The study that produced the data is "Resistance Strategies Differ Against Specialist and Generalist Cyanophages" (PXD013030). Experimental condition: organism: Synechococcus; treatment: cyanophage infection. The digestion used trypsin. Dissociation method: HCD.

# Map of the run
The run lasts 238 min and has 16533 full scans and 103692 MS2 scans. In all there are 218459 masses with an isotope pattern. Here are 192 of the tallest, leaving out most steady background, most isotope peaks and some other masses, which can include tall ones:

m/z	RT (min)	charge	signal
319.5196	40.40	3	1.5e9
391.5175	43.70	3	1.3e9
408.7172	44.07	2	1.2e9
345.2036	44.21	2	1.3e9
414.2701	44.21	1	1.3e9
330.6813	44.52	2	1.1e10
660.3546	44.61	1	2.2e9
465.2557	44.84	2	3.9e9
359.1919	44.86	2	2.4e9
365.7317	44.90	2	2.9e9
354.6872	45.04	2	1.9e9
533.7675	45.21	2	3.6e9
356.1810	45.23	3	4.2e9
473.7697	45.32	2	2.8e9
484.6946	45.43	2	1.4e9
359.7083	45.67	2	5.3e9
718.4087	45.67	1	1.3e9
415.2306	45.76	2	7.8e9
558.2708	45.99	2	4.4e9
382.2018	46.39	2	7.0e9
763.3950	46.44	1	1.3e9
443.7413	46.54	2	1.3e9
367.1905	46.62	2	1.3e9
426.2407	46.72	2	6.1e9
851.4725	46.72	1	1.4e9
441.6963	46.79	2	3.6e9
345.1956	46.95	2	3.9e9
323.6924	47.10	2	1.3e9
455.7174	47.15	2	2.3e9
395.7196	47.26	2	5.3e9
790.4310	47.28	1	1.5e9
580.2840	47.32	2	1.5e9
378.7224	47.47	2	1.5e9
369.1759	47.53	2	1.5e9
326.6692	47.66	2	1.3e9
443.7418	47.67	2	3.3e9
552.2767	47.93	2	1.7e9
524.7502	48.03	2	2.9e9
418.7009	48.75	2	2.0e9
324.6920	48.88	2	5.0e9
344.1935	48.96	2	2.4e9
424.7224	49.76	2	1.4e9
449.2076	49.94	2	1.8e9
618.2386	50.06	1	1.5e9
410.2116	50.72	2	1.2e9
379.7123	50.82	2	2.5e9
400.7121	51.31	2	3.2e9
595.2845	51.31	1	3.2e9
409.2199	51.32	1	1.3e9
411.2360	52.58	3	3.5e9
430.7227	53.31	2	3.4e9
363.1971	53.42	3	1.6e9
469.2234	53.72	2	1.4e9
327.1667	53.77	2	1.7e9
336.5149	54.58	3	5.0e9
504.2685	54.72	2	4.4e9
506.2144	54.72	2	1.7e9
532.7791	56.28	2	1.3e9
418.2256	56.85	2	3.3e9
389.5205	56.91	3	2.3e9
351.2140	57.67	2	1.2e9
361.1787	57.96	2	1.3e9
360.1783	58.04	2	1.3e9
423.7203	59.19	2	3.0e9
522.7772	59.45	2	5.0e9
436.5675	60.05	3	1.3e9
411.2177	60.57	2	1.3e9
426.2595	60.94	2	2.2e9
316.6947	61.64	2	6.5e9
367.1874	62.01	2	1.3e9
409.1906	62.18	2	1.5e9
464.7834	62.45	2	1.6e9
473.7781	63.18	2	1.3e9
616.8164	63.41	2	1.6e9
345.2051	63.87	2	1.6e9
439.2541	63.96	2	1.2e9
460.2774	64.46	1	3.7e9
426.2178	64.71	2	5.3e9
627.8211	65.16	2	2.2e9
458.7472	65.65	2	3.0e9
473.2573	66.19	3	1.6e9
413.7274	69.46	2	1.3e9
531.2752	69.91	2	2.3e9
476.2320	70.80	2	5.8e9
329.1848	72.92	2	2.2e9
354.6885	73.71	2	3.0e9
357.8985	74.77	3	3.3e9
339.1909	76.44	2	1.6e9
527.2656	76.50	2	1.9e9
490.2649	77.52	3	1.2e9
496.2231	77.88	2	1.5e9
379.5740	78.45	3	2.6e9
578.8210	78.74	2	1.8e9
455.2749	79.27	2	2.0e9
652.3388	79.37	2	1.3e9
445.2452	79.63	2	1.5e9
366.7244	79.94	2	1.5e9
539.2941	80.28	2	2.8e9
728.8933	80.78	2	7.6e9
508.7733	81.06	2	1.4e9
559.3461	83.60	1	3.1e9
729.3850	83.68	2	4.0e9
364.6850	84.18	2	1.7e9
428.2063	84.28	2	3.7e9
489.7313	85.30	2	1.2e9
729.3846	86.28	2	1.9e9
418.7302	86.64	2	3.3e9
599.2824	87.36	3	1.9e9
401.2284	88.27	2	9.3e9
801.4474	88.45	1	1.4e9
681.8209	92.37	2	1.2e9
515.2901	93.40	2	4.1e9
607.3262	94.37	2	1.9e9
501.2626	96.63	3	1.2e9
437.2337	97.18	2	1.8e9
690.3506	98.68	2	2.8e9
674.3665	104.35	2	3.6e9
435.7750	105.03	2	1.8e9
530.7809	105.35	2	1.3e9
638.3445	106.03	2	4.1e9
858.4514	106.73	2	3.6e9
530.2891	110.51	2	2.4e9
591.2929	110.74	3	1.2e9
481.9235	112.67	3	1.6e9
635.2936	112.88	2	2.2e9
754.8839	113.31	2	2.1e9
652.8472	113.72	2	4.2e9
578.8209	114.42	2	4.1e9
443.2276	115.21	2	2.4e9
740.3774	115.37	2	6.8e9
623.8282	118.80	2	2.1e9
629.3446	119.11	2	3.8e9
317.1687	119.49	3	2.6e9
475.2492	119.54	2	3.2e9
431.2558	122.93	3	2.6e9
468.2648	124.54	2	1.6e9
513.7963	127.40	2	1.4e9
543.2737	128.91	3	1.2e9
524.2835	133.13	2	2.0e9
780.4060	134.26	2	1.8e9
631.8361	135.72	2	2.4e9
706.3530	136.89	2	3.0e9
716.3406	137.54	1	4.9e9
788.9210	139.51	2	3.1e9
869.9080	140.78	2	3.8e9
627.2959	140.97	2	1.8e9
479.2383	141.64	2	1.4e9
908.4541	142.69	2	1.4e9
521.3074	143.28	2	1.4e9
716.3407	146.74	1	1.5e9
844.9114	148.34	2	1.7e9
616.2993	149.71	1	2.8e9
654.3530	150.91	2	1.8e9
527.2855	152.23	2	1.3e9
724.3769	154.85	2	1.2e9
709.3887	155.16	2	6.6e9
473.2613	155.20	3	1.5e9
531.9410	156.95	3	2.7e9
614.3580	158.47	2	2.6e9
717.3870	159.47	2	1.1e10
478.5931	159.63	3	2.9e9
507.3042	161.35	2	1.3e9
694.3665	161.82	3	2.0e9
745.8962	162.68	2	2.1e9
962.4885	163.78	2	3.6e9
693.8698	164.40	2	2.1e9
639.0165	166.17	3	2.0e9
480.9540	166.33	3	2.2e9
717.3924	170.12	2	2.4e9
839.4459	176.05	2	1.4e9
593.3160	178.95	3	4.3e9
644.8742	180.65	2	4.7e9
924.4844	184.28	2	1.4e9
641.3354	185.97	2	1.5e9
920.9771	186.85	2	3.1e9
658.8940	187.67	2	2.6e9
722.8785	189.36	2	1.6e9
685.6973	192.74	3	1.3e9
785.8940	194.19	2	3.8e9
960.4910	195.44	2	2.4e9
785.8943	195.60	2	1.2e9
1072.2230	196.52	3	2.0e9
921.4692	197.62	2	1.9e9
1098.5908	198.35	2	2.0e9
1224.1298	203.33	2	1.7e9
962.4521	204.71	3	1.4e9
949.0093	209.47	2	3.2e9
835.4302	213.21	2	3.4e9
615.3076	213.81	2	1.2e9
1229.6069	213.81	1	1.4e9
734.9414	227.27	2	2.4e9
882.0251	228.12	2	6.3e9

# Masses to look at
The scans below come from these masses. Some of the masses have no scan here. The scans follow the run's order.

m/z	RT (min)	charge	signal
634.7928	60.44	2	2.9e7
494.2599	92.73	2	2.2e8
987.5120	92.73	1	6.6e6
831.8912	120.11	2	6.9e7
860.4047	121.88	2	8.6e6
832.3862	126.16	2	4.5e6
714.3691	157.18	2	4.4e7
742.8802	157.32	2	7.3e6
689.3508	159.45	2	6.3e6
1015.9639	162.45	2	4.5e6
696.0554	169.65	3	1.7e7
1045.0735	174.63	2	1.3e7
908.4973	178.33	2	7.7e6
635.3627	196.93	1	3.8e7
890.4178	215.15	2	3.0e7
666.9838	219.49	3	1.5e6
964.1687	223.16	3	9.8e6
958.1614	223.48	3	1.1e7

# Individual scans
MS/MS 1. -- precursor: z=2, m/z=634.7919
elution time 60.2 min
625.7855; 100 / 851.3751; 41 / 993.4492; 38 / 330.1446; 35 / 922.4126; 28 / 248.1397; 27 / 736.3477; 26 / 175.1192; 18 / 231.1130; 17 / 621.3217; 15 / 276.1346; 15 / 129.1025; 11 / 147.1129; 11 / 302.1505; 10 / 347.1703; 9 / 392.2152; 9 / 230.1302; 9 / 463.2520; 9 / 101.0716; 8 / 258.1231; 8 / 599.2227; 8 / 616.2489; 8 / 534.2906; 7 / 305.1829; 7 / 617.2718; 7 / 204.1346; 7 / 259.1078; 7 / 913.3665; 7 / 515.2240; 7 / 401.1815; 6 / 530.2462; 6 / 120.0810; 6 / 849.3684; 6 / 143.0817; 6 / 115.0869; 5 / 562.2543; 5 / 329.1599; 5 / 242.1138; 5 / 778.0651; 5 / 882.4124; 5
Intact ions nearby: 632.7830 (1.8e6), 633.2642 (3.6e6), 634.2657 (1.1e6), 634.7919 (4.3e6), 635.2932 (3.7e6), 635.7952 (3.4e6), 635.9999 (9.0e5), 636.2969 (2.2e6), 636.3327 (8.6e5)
Plausible peptides:
  QFAADDSAASSAK (very strong, 99%)
Annotation: y1 = 147.1129, y3 = 305.1829, y4 = 392.2152, y5 = 463.2520, y6 = 534.2906, y7 = 621.3217, y8 = 736.3477, y9 = 851.3751, y10 = 922.4126, y11 = 993.4492, b2 = 276.1346, b3 = 347.1703, y1-18 = 129.1025, y12-17^2 = 562.2543, b2-18 = 258.1231, b2-17 = 259.1078, b3-18 = 329.1599, b3-17 = 330.1446, b4-17 = 401.1815, b5-18 = 515.2240, a1 = 101.0716, a2 = 248.1397, p-18^2 = 625.7855, internal AA-28 = 115.0869, internal AA = 143.0817, imm. F = 120.0810

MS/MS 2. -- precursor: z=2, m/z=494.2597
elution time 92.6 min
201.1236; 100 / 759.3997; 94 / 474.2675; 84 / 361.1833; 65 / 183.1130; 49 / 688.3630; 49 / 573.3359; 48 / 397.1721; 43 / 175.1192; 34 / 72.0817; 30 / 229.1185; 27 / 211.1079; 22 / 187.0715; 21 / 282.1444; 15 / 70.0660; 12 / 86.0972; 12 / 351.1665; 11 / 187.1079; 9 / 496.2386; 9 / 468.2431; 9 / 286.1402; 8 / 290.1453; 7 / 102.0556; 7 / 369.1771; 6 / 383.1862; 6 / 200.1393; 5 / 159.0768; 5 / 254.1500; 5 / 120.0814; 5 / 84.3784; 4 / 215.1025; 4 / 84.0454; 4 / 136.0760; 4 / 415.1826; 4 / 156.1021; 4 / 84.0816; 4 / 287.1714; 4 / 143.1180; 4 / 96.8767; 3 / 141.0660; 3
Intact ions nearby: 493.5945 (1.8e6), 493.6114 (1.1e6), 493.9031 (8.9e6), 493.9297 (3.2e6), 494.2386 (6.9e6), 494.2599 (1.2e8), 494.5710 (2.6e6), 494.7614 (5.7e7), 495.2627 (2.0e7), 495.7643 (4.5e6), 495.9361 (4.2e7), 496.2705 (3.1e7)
Plausible peptides:
  EVADVIADR (very strong, 99%)
Annotation: y1 = 175.1192, y2 = 290.1453, y3 = 361.1833, y4 = 474.2675, y5 = 573.3359, y5^2 = 287.1714, y6 = 688.3630, y7 = 759.3997, b2 = 229.1185, b4 = 415.1826, b2-18 = 211.1079, b3-18 = 282.1444, b4-18 = 397.1721, b5-18 = 496.2386, a1 = 102.0556, a2 = 201.1236, internal AD-28 = 159.0768, internal AD = 187.0715, internal DV-28 = 187.1079, internal DV = 215.1025, internal VAD = 286.1402, imm. V = 72.0817, imm. E-18 = 84.0454, imm. L/I = 86.0972

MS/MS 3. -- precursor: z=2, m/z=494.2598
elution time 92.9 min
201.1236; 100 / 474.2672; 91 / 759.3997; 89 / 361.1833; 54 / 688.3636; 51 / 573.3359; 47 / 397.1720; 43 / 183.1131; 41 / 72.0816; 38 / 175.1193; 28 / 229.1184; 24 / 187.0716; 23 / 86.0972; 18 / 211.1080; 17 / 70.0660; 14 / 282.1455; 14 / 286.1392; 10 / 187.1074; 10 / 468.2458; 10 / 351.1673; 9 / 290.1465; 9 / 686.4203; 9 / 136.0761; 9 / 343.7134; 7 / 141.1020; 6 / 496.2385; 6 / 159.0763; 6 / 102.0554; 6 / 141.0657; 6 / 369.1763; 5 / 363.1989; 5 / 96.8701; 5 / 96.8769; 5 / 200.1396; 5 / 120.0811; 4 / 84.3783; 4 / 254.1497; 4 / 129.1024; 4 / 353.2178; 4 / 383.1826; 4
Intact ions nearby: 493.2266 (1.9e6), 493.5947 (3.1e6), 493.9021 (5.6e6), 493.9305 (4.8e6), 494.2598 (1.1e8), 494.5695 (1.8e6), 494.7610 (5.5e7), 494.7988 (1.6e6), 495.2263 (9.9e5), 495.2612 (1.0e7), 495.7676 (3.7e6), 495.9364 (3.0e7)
Same precursor as scan 2 and at about the same time. Recurring here: scan 2's b2, y1, y2, y3, y4, y5, y6 and y7.
Plausible peptides:
  EVADVIADR (very strong, 99%)
Annotation: y1 = 175.1193, y2 = 290.1465, y3 = 361.1833, y4 = 474.2672, y5 = 573.3359, y6 = 688.3636, y7 = 759.3997, b2 = 229.1184, b2-18 = 211.1080, b3-18 = 282.1455, b4-18 = 397.1720, b5-18 = 496.2385, a1 = 102.0554, a2 = 201.1236, internal AD-28 = 159.0763, internal AD = 187.0716, internal VAD = 286.1392, imm. V = 72.0816, imm. L/I = 86.0972

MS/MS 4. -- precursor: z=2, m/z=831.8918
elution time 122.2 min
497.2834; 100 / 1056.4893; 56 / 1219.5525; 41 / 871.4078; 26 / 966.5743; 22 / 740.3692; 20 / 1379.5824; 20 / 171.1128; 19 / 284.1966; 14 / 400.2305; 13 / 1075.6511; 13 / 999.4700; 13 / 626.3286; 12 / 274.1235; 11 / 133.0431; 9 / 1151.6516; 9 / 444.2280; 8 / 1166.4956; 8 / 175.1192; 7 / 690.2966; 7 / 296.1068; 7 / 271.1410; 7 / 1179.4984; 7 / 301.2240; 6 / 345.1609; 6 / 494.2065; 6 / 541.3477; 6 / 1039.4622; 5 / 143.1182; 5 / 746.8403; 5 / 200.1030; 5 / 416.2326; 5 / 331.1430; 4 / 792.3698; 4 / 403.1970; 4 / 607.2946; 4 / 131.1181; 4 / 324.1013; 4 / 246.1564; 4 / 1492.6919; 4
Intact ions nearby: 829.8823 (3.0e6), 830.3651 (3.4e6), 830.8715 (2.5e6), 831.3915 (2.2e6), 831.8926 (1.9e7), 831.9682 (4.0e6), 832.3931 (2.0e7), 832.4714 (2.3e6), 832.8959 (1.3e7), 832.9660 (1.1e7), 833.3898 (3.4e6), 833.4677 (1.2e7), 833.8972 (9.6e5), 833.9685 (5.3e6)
Plausible peptides:
  VALC(cam)YGQMNEPPGAR (very strong, 99%)
Annotation: y1 = 175.1192, y2 = 246.1564, y4 = 400.2305, y5 = 497.2834, y6 = 626.3286, y7 = 740.3692, y8 = 871.4078, y9 = 999.4700, y10 = 1056.4893, y11 = 1219.5525, y12 = 1379.5824, y12^2 = 690.2966, y13^2 = 746.8403, b2 = 171.1128, b3 = 284.1966, b4 = 444.2280, b5 = 607.2946, b7 = 792.3698, b10 = 1166.4956, y10-17 = 1039.4622, a2 = 143.1182, a4 = 416.2326, internal LC(cam) = 274.1235, internal C(cam)Y-28 = 296.1068, internal C(cam)Y = 324.1013, internal ALC(cam) = 345.1609, internal LC(cam)YG = 494.2065, imm. C(cam) = 133.0431
Likely interfering peptide: AQALQGQPSQLPVVAR [z=2] - b2 = 200.1030, b3 = 271.1410, y5 = 541.3477, y9 = 966.5743, y11 = 1151.6516

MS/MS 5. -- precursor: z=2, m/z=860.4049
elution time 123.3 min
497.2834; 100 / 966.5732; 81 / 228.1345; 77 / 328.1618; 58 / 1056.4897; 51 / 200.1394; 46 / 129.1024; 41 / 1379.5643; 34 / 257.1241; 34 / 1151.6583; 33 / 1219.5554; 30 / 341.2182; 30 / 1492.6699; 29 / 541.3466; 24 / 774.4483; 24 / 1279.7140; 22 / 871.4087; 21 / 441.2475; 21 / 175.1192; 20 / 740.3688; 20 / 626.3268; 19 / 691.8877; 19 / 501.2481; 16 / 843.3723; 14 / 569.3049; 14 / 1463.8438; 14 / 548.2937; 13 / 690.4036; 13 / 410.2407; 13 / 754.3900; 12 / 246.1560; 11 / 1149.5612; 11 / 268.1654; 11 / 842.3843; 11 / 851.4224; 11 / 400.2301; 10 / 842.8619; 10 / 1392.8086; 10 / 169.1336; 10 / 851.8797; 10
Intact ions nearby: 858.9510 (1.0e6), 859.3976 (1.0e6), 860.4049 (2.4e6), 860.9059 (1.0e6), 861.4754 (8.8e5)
Compared with scan 4, the neutral mass is about 57.03 Da heavier. Shared peaks include that scan's y2, y4, y5, y6, y7, y8, y10 and y11. Moved by the same mass: scan 4's b2 to 228.1345, b3 to 341.2182, b4 to 501.2481.
Plausible peptides:
  (cam)-VALC(cam)YGQMNEPPGAR (moderate, 70%)
Annotation: y1 = 175.1192, y2 = 246.1560, y4 = 400.2301, y5 = 497.2834, y6 = 626.3268, y7 = 740.3688, y8 = 871.4087, y10 = 1056.4897, y11 = 1219.5554, y13 = 1492.6699, b2 = 228.1345, b3 = 341.2182, b4 = 501.2481, a1 = 129.1024, a2 = 200.1394, p-17^2 = 851.8797

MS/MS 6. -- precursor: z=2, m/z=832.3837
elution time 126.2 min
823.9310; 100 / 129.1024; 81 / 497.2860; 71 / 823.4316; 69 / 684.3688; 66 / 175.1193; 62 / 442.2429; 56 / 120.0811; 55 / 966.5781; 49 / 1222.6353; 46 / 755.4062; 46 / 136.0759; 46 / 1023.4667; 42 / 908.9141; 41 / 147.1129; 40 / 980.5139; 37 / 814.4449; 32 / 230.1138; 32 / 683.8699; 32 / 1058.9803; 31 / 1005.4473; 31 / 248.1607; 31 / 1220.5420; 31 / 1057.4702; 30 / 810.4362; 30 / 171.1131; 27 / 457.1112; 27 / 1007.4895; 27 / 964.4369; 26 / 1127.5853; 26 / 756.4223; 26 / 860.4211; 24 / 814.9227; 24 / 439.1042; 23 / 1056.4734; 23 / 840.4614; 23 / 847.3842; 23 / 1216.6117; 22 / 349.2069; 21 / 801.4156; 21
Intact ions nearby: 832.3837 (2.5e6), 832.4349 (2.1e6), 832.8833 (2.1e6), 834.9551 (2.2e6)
Against scan 4, the neutral mass is about 0.98 Da heavier. Shared peaks include that scan's b2, y1 and y5. Moved by the same mass: scan 4's y10 to 1057.4702, y11 to 1220.5420.
Plausible peptides:
  VALC(cam)YGQMN(deam)EPPGAR (weak, 60%)
  VALC(cam)YGQ(deam)MNEPPGAR (very weak, 20%)
These differ only in where the modification sits.
Annotation (first sequence): y1 = 175.1193, y5 = 497.2860, y10 = 1057.4702, y11 = 1220.5420, b2 = 171.1131, imm. Y = 136.0759

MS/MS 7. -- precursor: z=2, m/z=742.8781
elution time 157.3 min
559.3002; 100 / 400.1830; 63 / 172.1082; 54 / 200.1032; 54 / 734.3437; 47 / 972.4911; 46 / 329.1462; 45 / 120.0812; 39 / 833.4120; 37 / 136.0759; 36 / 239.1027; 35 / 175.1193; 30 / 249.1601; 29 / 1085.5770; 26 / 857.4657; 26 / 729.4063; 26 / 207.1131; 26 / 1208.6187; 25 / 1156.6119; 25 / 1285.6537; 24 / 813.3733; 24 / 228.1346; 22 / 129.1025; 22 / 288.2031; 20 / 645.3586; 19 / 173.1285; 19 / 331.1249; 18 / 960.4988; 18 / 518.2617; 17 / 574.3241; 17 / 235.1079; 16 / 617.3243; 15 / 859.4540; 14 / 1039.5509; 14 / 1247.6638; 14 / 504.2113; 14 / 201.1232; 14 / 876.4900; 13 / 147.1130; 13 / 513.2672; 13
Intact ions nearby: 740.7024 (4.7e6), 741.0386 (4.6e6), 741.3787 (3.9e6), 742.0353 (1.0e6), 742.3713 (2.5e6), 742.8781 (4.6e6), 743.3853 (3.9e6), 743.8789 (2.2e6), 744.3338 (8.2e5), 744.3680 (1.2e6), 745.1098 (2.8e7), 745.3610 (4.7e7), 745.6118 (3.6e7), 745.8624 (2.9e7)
Plausible peptides:
  (cam)-AAEALDQGLPWTR (moderate, 75%)
Annotation: y1 = 175.1193, y4 = 559.3002, y6 = 729.4063, y7 = 857.4657, y8 = 972.4911, y9 = 1085.5770, y10 = 1156.6119, y11 = 1285.6537, b2 = 200.1032, b3 = 329.1462, b4 = 400.1830, b5 = 513.2672, b8 = 813.3733, a2 = 172.1082

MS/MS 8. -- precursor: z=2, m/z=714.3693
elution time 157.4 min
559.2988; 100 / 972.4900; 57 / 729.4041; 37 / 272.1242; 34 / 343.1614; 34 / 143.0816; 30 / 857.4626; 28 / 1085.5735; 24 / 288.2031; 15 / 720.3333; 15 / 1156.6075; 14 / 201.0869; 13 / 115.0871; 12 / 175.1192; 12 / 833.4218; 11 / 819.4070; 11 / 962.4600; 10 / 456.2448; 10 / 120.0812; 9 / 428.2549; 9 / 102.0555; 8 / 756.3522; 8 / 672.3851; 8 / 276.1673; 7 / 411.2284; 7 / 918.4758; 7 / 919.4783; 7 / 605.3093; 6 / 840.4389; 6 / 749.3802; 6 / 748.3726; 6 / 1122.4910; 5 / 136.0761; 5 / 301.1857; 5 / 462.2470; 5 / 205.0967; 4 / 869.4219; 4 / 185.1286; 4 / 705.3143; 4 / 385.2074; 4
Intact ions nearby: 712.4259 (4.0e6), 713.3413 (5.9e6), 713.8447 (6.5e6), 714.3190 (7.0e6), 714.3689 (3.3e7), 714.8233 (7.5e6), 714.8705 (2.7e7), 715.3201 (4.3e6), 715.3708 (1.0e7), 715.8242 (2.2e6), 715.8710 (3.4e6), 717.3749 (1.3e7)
Plausible peptides:
  AAEALDQGLPWTR (very strong, 99%)
Annotation: y1 = 175.1192, y2 = 276.1673, y3 = 462.2470, y4 = 559.2988, y5 = 672.3851, y6 = 729.4041, y7 = 857.4626, y8 = 972.4900, y9 = 1085.5735, y10 = 1156.6075, b2 = 143.0816, b3 = 272.1242, b4 = 343.1614, b5 = 456.2448, b8 = 756.3522, y7-17 = 840.4389, a2 = 115.0871, internal AL = 185.1286, internal AE = 201.0869, internal AEAL = 385.2074, imm. E = 102.0555

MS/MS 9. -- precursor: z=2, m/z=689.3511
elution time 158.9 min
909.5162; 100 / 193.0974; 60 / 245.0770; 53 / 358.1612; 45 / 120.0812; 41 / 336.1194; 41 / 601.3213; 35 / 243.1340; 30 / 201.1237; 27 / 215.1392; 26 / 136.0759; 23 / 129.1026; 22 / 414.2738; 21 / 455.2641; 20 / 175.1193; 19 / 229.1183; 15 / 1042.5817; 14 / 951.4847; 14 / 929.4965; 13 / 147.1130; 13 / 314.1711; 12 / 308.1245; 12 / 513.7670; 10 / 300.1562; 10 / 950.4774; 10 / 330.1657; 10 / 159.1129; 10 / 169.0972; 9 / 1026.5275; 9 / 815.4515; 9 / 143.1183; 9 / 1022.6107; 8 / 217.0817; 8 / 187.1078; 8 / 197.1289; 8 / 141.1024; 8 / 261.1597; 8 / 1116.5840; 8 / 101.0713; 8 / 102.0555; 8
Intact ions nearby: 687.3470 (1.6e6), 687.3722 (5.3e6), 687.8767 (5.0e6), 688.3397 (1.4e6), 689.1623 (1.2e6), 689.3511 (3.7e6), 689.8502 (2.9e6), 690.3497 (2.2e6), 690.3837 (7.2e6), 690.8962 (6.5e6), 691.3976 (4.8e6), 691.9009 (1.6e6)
Plausible peptides:
  (cam)-YDLNTLPDELK (weak, 55%)
  YD(cam)LNTLPDELK (very weak, 15%)
These differ only in where the modification sits.
Annotation (first sequence): y1 = 147.1130, y5 = 601.3213, y7 = 815.4515, y8 = 929.4965, y9 = 1042.5817, b2 = 336.1194, y1-18 = 129.1026, a1 = 193.0974, a2 = 308.1245, internal DEL = 358.1612, imm. E = 102.0555, imm. Y = 136.0759

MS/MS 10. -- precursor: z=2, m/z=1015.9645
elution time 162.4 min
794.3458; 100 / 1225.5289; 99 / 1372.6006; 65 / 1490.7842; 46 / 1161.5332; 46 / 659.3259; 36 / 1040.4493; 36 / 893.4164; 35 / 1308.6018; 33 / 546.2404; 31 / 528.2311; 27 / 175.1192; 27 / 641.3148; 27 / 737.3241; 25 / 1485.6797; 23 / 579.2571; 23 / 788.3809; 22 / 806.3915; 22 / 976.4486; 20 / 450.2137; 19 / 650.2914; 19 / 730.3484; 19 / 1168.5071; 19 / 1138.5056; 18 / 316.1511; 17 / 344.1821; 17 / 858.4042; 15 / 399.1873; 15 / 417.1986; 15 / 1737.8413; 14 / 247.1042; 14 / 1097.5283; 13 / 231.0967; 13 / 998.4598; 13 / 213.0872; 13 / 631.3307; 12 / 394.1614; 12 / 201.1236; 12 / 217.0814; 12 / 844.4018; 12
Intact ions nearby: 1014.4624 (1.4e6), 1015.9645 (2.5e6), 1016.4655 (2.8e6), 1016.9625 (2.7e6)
Plausible peptides:
  TDVTELFGQM(ox)VGSAEM(ox)QR (very strong, 99%)
Annotation: y1 = 175.1192, y3 = 450.2137, y4 = 579.2571, y5 = 650.2914, y6 = 737.3241, y7 = 794.3458, y8 = 893.4164, y9 = 1040.4493, y10 = 1168.5071, y11 = 1225.5289, y12 = 1372.6006, y13 = 1485.6797, b2 = 217.0814, b3 = 316.1511, b4 = 417.1986, b5 = 546.2404, b6 = 659.3259, b7 = 806.3915, b10 = 1138.5056, y7-64 = 730.3484, y9-64 = 976.4486, y11-64 = 1161.5332, y12-64 = 1308.6018, b4-18 = 399.1873, b5-18 = 528.2311, b6-18 = 641.3148, b7-18 = 788.3809, a6 = 631.3307, internal VT = 201.1236, internal TE-18 = 213.0872, internal TE = 231.0967, internal TEL = 344.1821

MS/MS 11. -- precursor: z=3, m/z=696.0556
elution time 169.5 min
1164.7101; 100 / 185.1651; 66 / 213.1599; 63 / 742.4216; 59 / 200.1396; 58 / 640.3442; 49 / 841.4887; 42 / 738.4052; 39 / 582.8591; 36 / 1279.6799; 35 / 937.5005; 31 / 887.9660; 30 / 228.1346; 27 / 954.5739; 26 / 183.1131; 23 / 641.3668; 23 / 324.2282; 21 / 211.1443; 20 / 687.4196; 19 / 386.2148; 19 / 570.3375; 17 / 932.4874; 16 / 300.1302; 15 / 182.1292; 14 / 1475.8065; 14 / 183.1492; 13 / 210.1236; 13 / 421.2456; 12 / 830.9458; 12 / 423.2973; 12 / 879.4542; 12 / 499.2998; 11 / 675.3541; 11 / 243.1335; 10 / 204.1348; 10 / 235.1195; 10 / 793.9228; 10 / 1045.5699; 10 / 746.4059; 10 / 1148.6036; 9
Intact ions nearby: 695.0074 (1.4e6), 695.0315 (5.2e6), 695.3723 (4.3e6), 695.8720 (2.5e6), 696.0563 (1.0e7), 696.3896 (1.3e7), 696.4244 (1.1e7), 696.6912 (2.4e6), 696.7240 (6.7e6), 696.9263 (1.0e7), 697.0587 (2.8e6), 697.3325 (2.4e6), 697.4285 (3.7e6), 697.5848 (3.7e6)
Plausible peptides:
  VLVNGQPVPHLWAVGDVTGK (very strong, 99%)
Annotation: y2 = 204.1348, y8 = 746.4059, y9 = 932.4874, y10 = 1045.5699, y12 = 1279.6799, y12^2 = 640.3442, y14 = 1475.8065, y14^2 = 738.4052, y16^2 = 830.9458, y17^2 = 887.9660, y18^2 = 937.5005, b2 = 213.1599, y15-17^2 = 793.9228, y17-17^2 = 879.4542, a2 = 185.1651, internal PH = 235.1195, internal NGQ = 300.1302
Likely interfering peptide: QVPLLVTAALPNR [z=2] - b2 = 228.1346, y3 = 386.2148, y4 = 499.2998, y5 = 570.3375, y7 = 742.4216, y8 = 841.4887, y9 = 954.5739, y11 = 1164.7101

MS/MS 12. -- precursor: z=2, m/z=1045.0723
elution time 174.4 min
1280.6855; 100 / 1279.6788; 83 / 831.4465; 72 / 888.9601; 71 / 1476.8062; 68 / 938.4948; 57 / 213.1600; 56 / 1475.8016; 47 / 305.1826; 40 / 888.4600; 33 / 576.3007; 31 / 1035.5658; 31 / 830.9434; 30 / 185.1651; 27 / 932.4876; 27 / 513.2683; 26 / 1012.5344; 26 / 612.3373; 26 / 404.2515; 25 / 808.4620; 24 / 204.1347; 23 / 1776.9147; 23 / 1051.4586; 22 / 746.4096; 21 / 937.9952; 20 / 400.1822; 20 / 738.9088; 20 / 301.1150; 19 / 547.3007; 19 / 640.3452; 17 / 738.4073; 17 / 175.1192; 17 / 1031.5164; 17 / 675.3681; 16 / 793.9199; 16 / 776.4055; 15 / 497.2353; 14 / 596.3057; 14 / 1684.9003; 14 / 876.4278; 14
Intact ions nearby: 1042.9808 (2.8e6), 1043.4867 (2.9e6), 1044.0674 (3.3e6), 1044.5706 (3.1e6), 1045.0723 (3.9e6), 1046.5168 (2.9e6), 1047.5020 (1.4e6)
Plausible peptides:
  VLVN(deam)GQPVPHLWAVGDVTGK as its M+2 isotope (strong, 90%)
Annotation: y2 = 204.1347, y3 = 305.1826, y4 = 404.2515, y6 = 576.3007, y7 = 675.3681, y8 = 746.4096, y9 = 932.4876, y12 = 1279.6788, y12^2 = 640.3452, y14 = 1475.8016, y14^2 = 738.4073, y16^2 = 830.9434, y17^2 = 888.4600, y18^2 = 937.9952, b2 = 213.1600, b6 = 612.3373, b8 = 808.4620, y15-17^2 = 793.9199, a2 = 185.1651, p-17^2 = 1035.5658, internal N(deam)GQ = 301.1150, internal VN(deam)GQ = 400.1822, y14^2+i = 738.9088, y16^2+i = 831.4465, y17^2+i = 888.9601, y18^2+i = 938.4948, y12+i = 1280.6855, y14+i = 1476.8062

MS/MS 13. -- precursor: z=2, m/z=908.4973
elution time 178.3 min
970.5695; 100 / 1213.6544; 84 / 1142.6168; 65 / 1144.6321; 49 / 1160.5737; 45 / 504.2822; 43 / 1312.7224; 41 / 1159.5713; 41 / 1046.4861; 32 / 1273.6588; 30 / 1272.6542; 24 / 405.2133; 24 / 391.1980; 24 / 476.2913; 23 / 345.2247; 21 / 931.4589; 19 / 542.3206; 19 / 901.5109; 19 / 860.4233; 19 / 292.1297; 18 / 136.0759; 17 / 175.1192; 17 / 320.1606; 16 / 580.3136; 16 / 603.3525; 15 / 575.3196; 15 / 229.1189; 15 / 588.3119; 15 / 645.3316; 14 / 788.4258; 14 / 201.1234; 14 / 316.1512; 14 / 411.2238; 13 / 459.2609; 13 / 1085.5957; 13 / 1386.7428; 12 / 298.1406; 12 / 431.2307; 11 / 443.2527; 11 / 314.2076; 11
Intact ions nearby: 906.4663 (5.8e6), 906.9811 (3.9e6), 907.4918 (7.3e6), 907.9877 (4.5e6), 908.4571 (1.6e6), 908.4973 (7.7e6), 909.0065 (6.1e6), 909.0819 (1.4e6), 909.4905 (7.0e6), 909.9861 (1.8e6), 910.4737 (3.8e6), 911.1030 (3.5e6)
Plausible peptides:
  VGYALVAGDPSILAVNTR (strong, 90%)
Annotation: y1 = 175.1192, y9 = 970.5695, y10 = 1085.5957, y11 = 1142.6168, y12 = 1213.6544, y13 = 1312.7224, b3 = 320.1606, b4 = 391.1980, b5 = 504.2822, b6 = 603.3525, internal SI = 201.1234, internal GYA = 292.1297, internal SIL = 314.2076, internal GYAL = 405.2133, imm. Y = 136.0759

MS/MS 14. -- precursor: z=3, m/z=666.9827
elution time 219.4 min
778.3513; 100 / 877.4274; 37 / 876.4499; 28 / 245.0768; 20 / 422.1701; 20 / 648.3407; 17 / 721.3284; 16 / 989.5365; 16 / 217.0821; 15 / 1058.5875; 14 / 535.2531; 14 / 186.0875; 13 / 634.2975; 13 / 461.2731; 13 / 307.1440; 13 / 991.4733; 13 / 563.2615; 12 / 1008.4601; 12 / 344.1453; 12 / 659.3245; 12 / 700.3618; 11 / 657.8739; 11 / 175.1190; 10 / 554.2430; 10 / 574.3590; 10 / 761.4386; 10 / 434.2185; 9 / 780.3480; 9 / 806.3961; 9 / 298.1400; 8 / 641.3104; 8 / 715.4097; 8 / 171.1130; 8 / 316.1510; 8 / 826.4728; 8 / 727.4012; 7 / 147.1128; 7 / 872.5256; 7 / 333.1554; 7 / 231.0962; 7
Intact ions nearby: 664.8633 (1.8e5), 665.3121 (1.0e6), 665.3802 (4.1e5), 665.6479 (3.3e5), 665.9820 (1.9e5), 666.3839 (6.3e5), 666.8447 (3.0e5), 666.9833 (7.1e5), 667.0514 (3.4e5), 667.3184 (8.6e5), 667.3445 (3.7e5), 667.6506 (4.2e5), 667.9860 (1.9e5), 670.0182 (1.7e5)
Relative to scan 10, this peptide measures about 31.99 Da lighter. The peaks in common include that scan's b2, b3, b6, b7 and y1. Shifted by that mass: that scan's y9 to 1008.4601.
Plausible peptides:
  TDVTELFGQMVGSAEMQR (very strong, 99%)
Annotation: y1 = 175.1190, y3 = 434.2185, y4 = 563.2615, y5 = 634.2975, y6 = 721.3284, y7 = 778.3513, y8 = 877.4274, y9 = 1008.4601, b2 = 217.0821, b3 = 316.1510, b6 = 659.3245, b7 = 806.3961, b9 = 991.4733, b3-18 = 298.1400, b6-18 = 641.3104, internal GQ = 186.0875, internal TE = 231.0962, internal FGQ = 333.1554

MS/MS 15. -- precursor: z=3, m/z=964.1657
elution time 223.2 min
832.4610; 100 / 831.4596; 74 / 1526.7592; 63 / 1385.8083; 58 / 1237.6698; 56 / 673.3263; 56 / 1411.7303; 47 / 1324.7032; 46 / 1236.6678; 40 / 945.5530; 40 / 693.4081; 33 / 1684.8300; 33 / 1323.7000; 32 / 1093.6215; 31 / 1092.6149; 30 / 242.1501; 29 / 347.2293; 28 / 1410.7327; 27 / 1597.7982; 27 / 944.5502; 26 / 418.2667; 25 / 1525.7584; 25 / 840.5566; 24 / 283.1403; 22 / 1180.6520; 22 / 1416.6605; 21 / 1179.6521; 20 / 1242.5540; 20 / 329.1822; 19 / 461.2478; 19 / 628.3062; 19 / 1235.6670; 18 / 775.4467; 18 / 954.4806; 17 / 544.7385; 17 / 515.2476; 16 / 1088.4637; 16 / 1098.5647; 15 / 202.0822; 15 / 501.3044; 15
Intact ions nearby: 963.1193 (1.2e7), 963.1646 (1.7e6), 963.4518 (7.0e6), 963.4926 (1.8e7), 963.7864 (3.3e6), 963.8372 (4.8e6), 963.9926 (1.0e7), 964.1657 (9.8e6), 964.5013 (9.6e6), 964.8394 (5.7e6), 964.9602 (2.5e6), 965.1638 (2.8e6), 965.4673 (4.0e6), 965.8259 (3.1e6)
Plausible peptides:
  QVEDTNQAM(ox)AITGGAPAEFTPVLLGITK as its M+2 isotope (weak, 55%)
Annotation: y4 = 418.2667, y8 = 840.5566, y13 = 1385.8083, y13^2 = 693.4081, a3 = 329.1822

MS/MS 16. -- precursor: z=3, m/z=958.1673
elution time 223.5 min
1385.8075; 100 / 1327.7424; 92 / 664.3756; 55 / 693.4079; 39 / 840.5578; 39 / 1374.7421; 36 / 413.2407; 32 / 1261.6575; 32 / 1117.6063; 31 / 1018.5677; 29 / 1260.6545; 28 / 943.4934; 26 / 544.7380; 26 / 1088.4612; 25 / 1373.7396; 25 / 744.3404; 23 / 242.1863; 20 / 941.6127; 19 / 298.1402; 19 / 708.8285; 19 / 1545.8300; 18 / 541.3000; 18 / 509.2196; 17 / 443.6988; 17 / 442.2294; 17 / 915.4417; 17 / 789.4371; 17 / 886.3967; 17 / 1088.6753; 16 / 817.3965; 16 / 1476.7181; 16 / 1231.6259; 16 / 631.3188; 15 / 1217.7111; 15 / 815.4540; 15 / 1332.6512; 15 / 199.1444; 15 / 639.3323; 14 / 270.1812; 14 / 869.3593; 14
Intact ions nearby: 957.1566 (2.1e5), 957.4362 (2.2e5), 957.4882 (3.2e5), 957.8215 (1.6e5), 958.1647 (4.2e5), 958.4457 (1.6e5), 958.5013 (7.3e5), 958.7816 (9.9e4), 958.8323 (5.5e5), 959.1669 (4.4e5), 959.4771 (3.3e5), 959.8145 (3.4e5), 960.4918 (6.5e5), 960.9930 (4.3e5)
Plausible peptides:
  QVEDTNQAMAITGGAPAEFTPVLLGITK (strong, 90%)
Annotation: y8 = 840.5578, y9 = 941.6127, y10 = 1088.6753, y11 = 1217.7111, y13 = 1385.8075, y13^2 = 693.4079, b8 = 886.3967, b10 = 1088.4612, b8-17 = 869.3593, internal PAE = 298.1402
Likely interfering peptide: GELAAVLNQGTADITALTR [z=2] - b5 = 442.2294, b6 = 541.3000, y12 = 1260.6545, y13 = 1373.7396

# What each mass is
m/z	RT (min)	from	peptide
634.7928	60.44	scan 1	QFAADDSAASSAK
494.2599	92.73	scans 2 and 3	EVADVIADR
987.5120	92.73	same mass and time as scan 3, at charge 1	EVADVIADR
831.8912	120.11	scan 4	VALC(cam)YGQMNEPPGAR
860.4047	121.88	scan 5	(cam)-VALC(cam)YGQMNEPPGAR (uncertain)
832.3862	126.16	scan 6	VALC(cam)YGQMN(deam)EPPGAR (uncertain)
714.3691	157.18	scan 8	AAEALDQGLPWTR
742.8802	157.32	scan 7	(cam)-AAEALDQGLPWTR (uncertain)
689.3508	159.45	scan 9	(cam)-YDLNTLPDELK (uncertain)
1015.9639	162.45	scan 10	TDVTELFGQM(ox)VGSAEM(ox)QR
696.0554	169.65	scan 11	VLVNGQPVPHLWAVGDVTGK
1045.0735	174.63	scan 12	VLVN(deam)GQPVPHLWAVGDVTGK as its M+2 isotope
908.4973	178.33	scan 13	VGYALVAGDPSILAVNTR
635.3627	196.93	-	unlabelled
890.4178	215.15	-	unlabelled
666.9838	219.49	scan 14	TDVTELFGQMVGSAEMQR
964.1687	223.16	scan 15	QVEDTNQAM(ox)AITGGAPAEFTPVLLGITK as its M+2 isotope (uncertain)
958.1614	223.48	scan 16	QVEDTNQAMAITGGAPAEFTPVLLGITK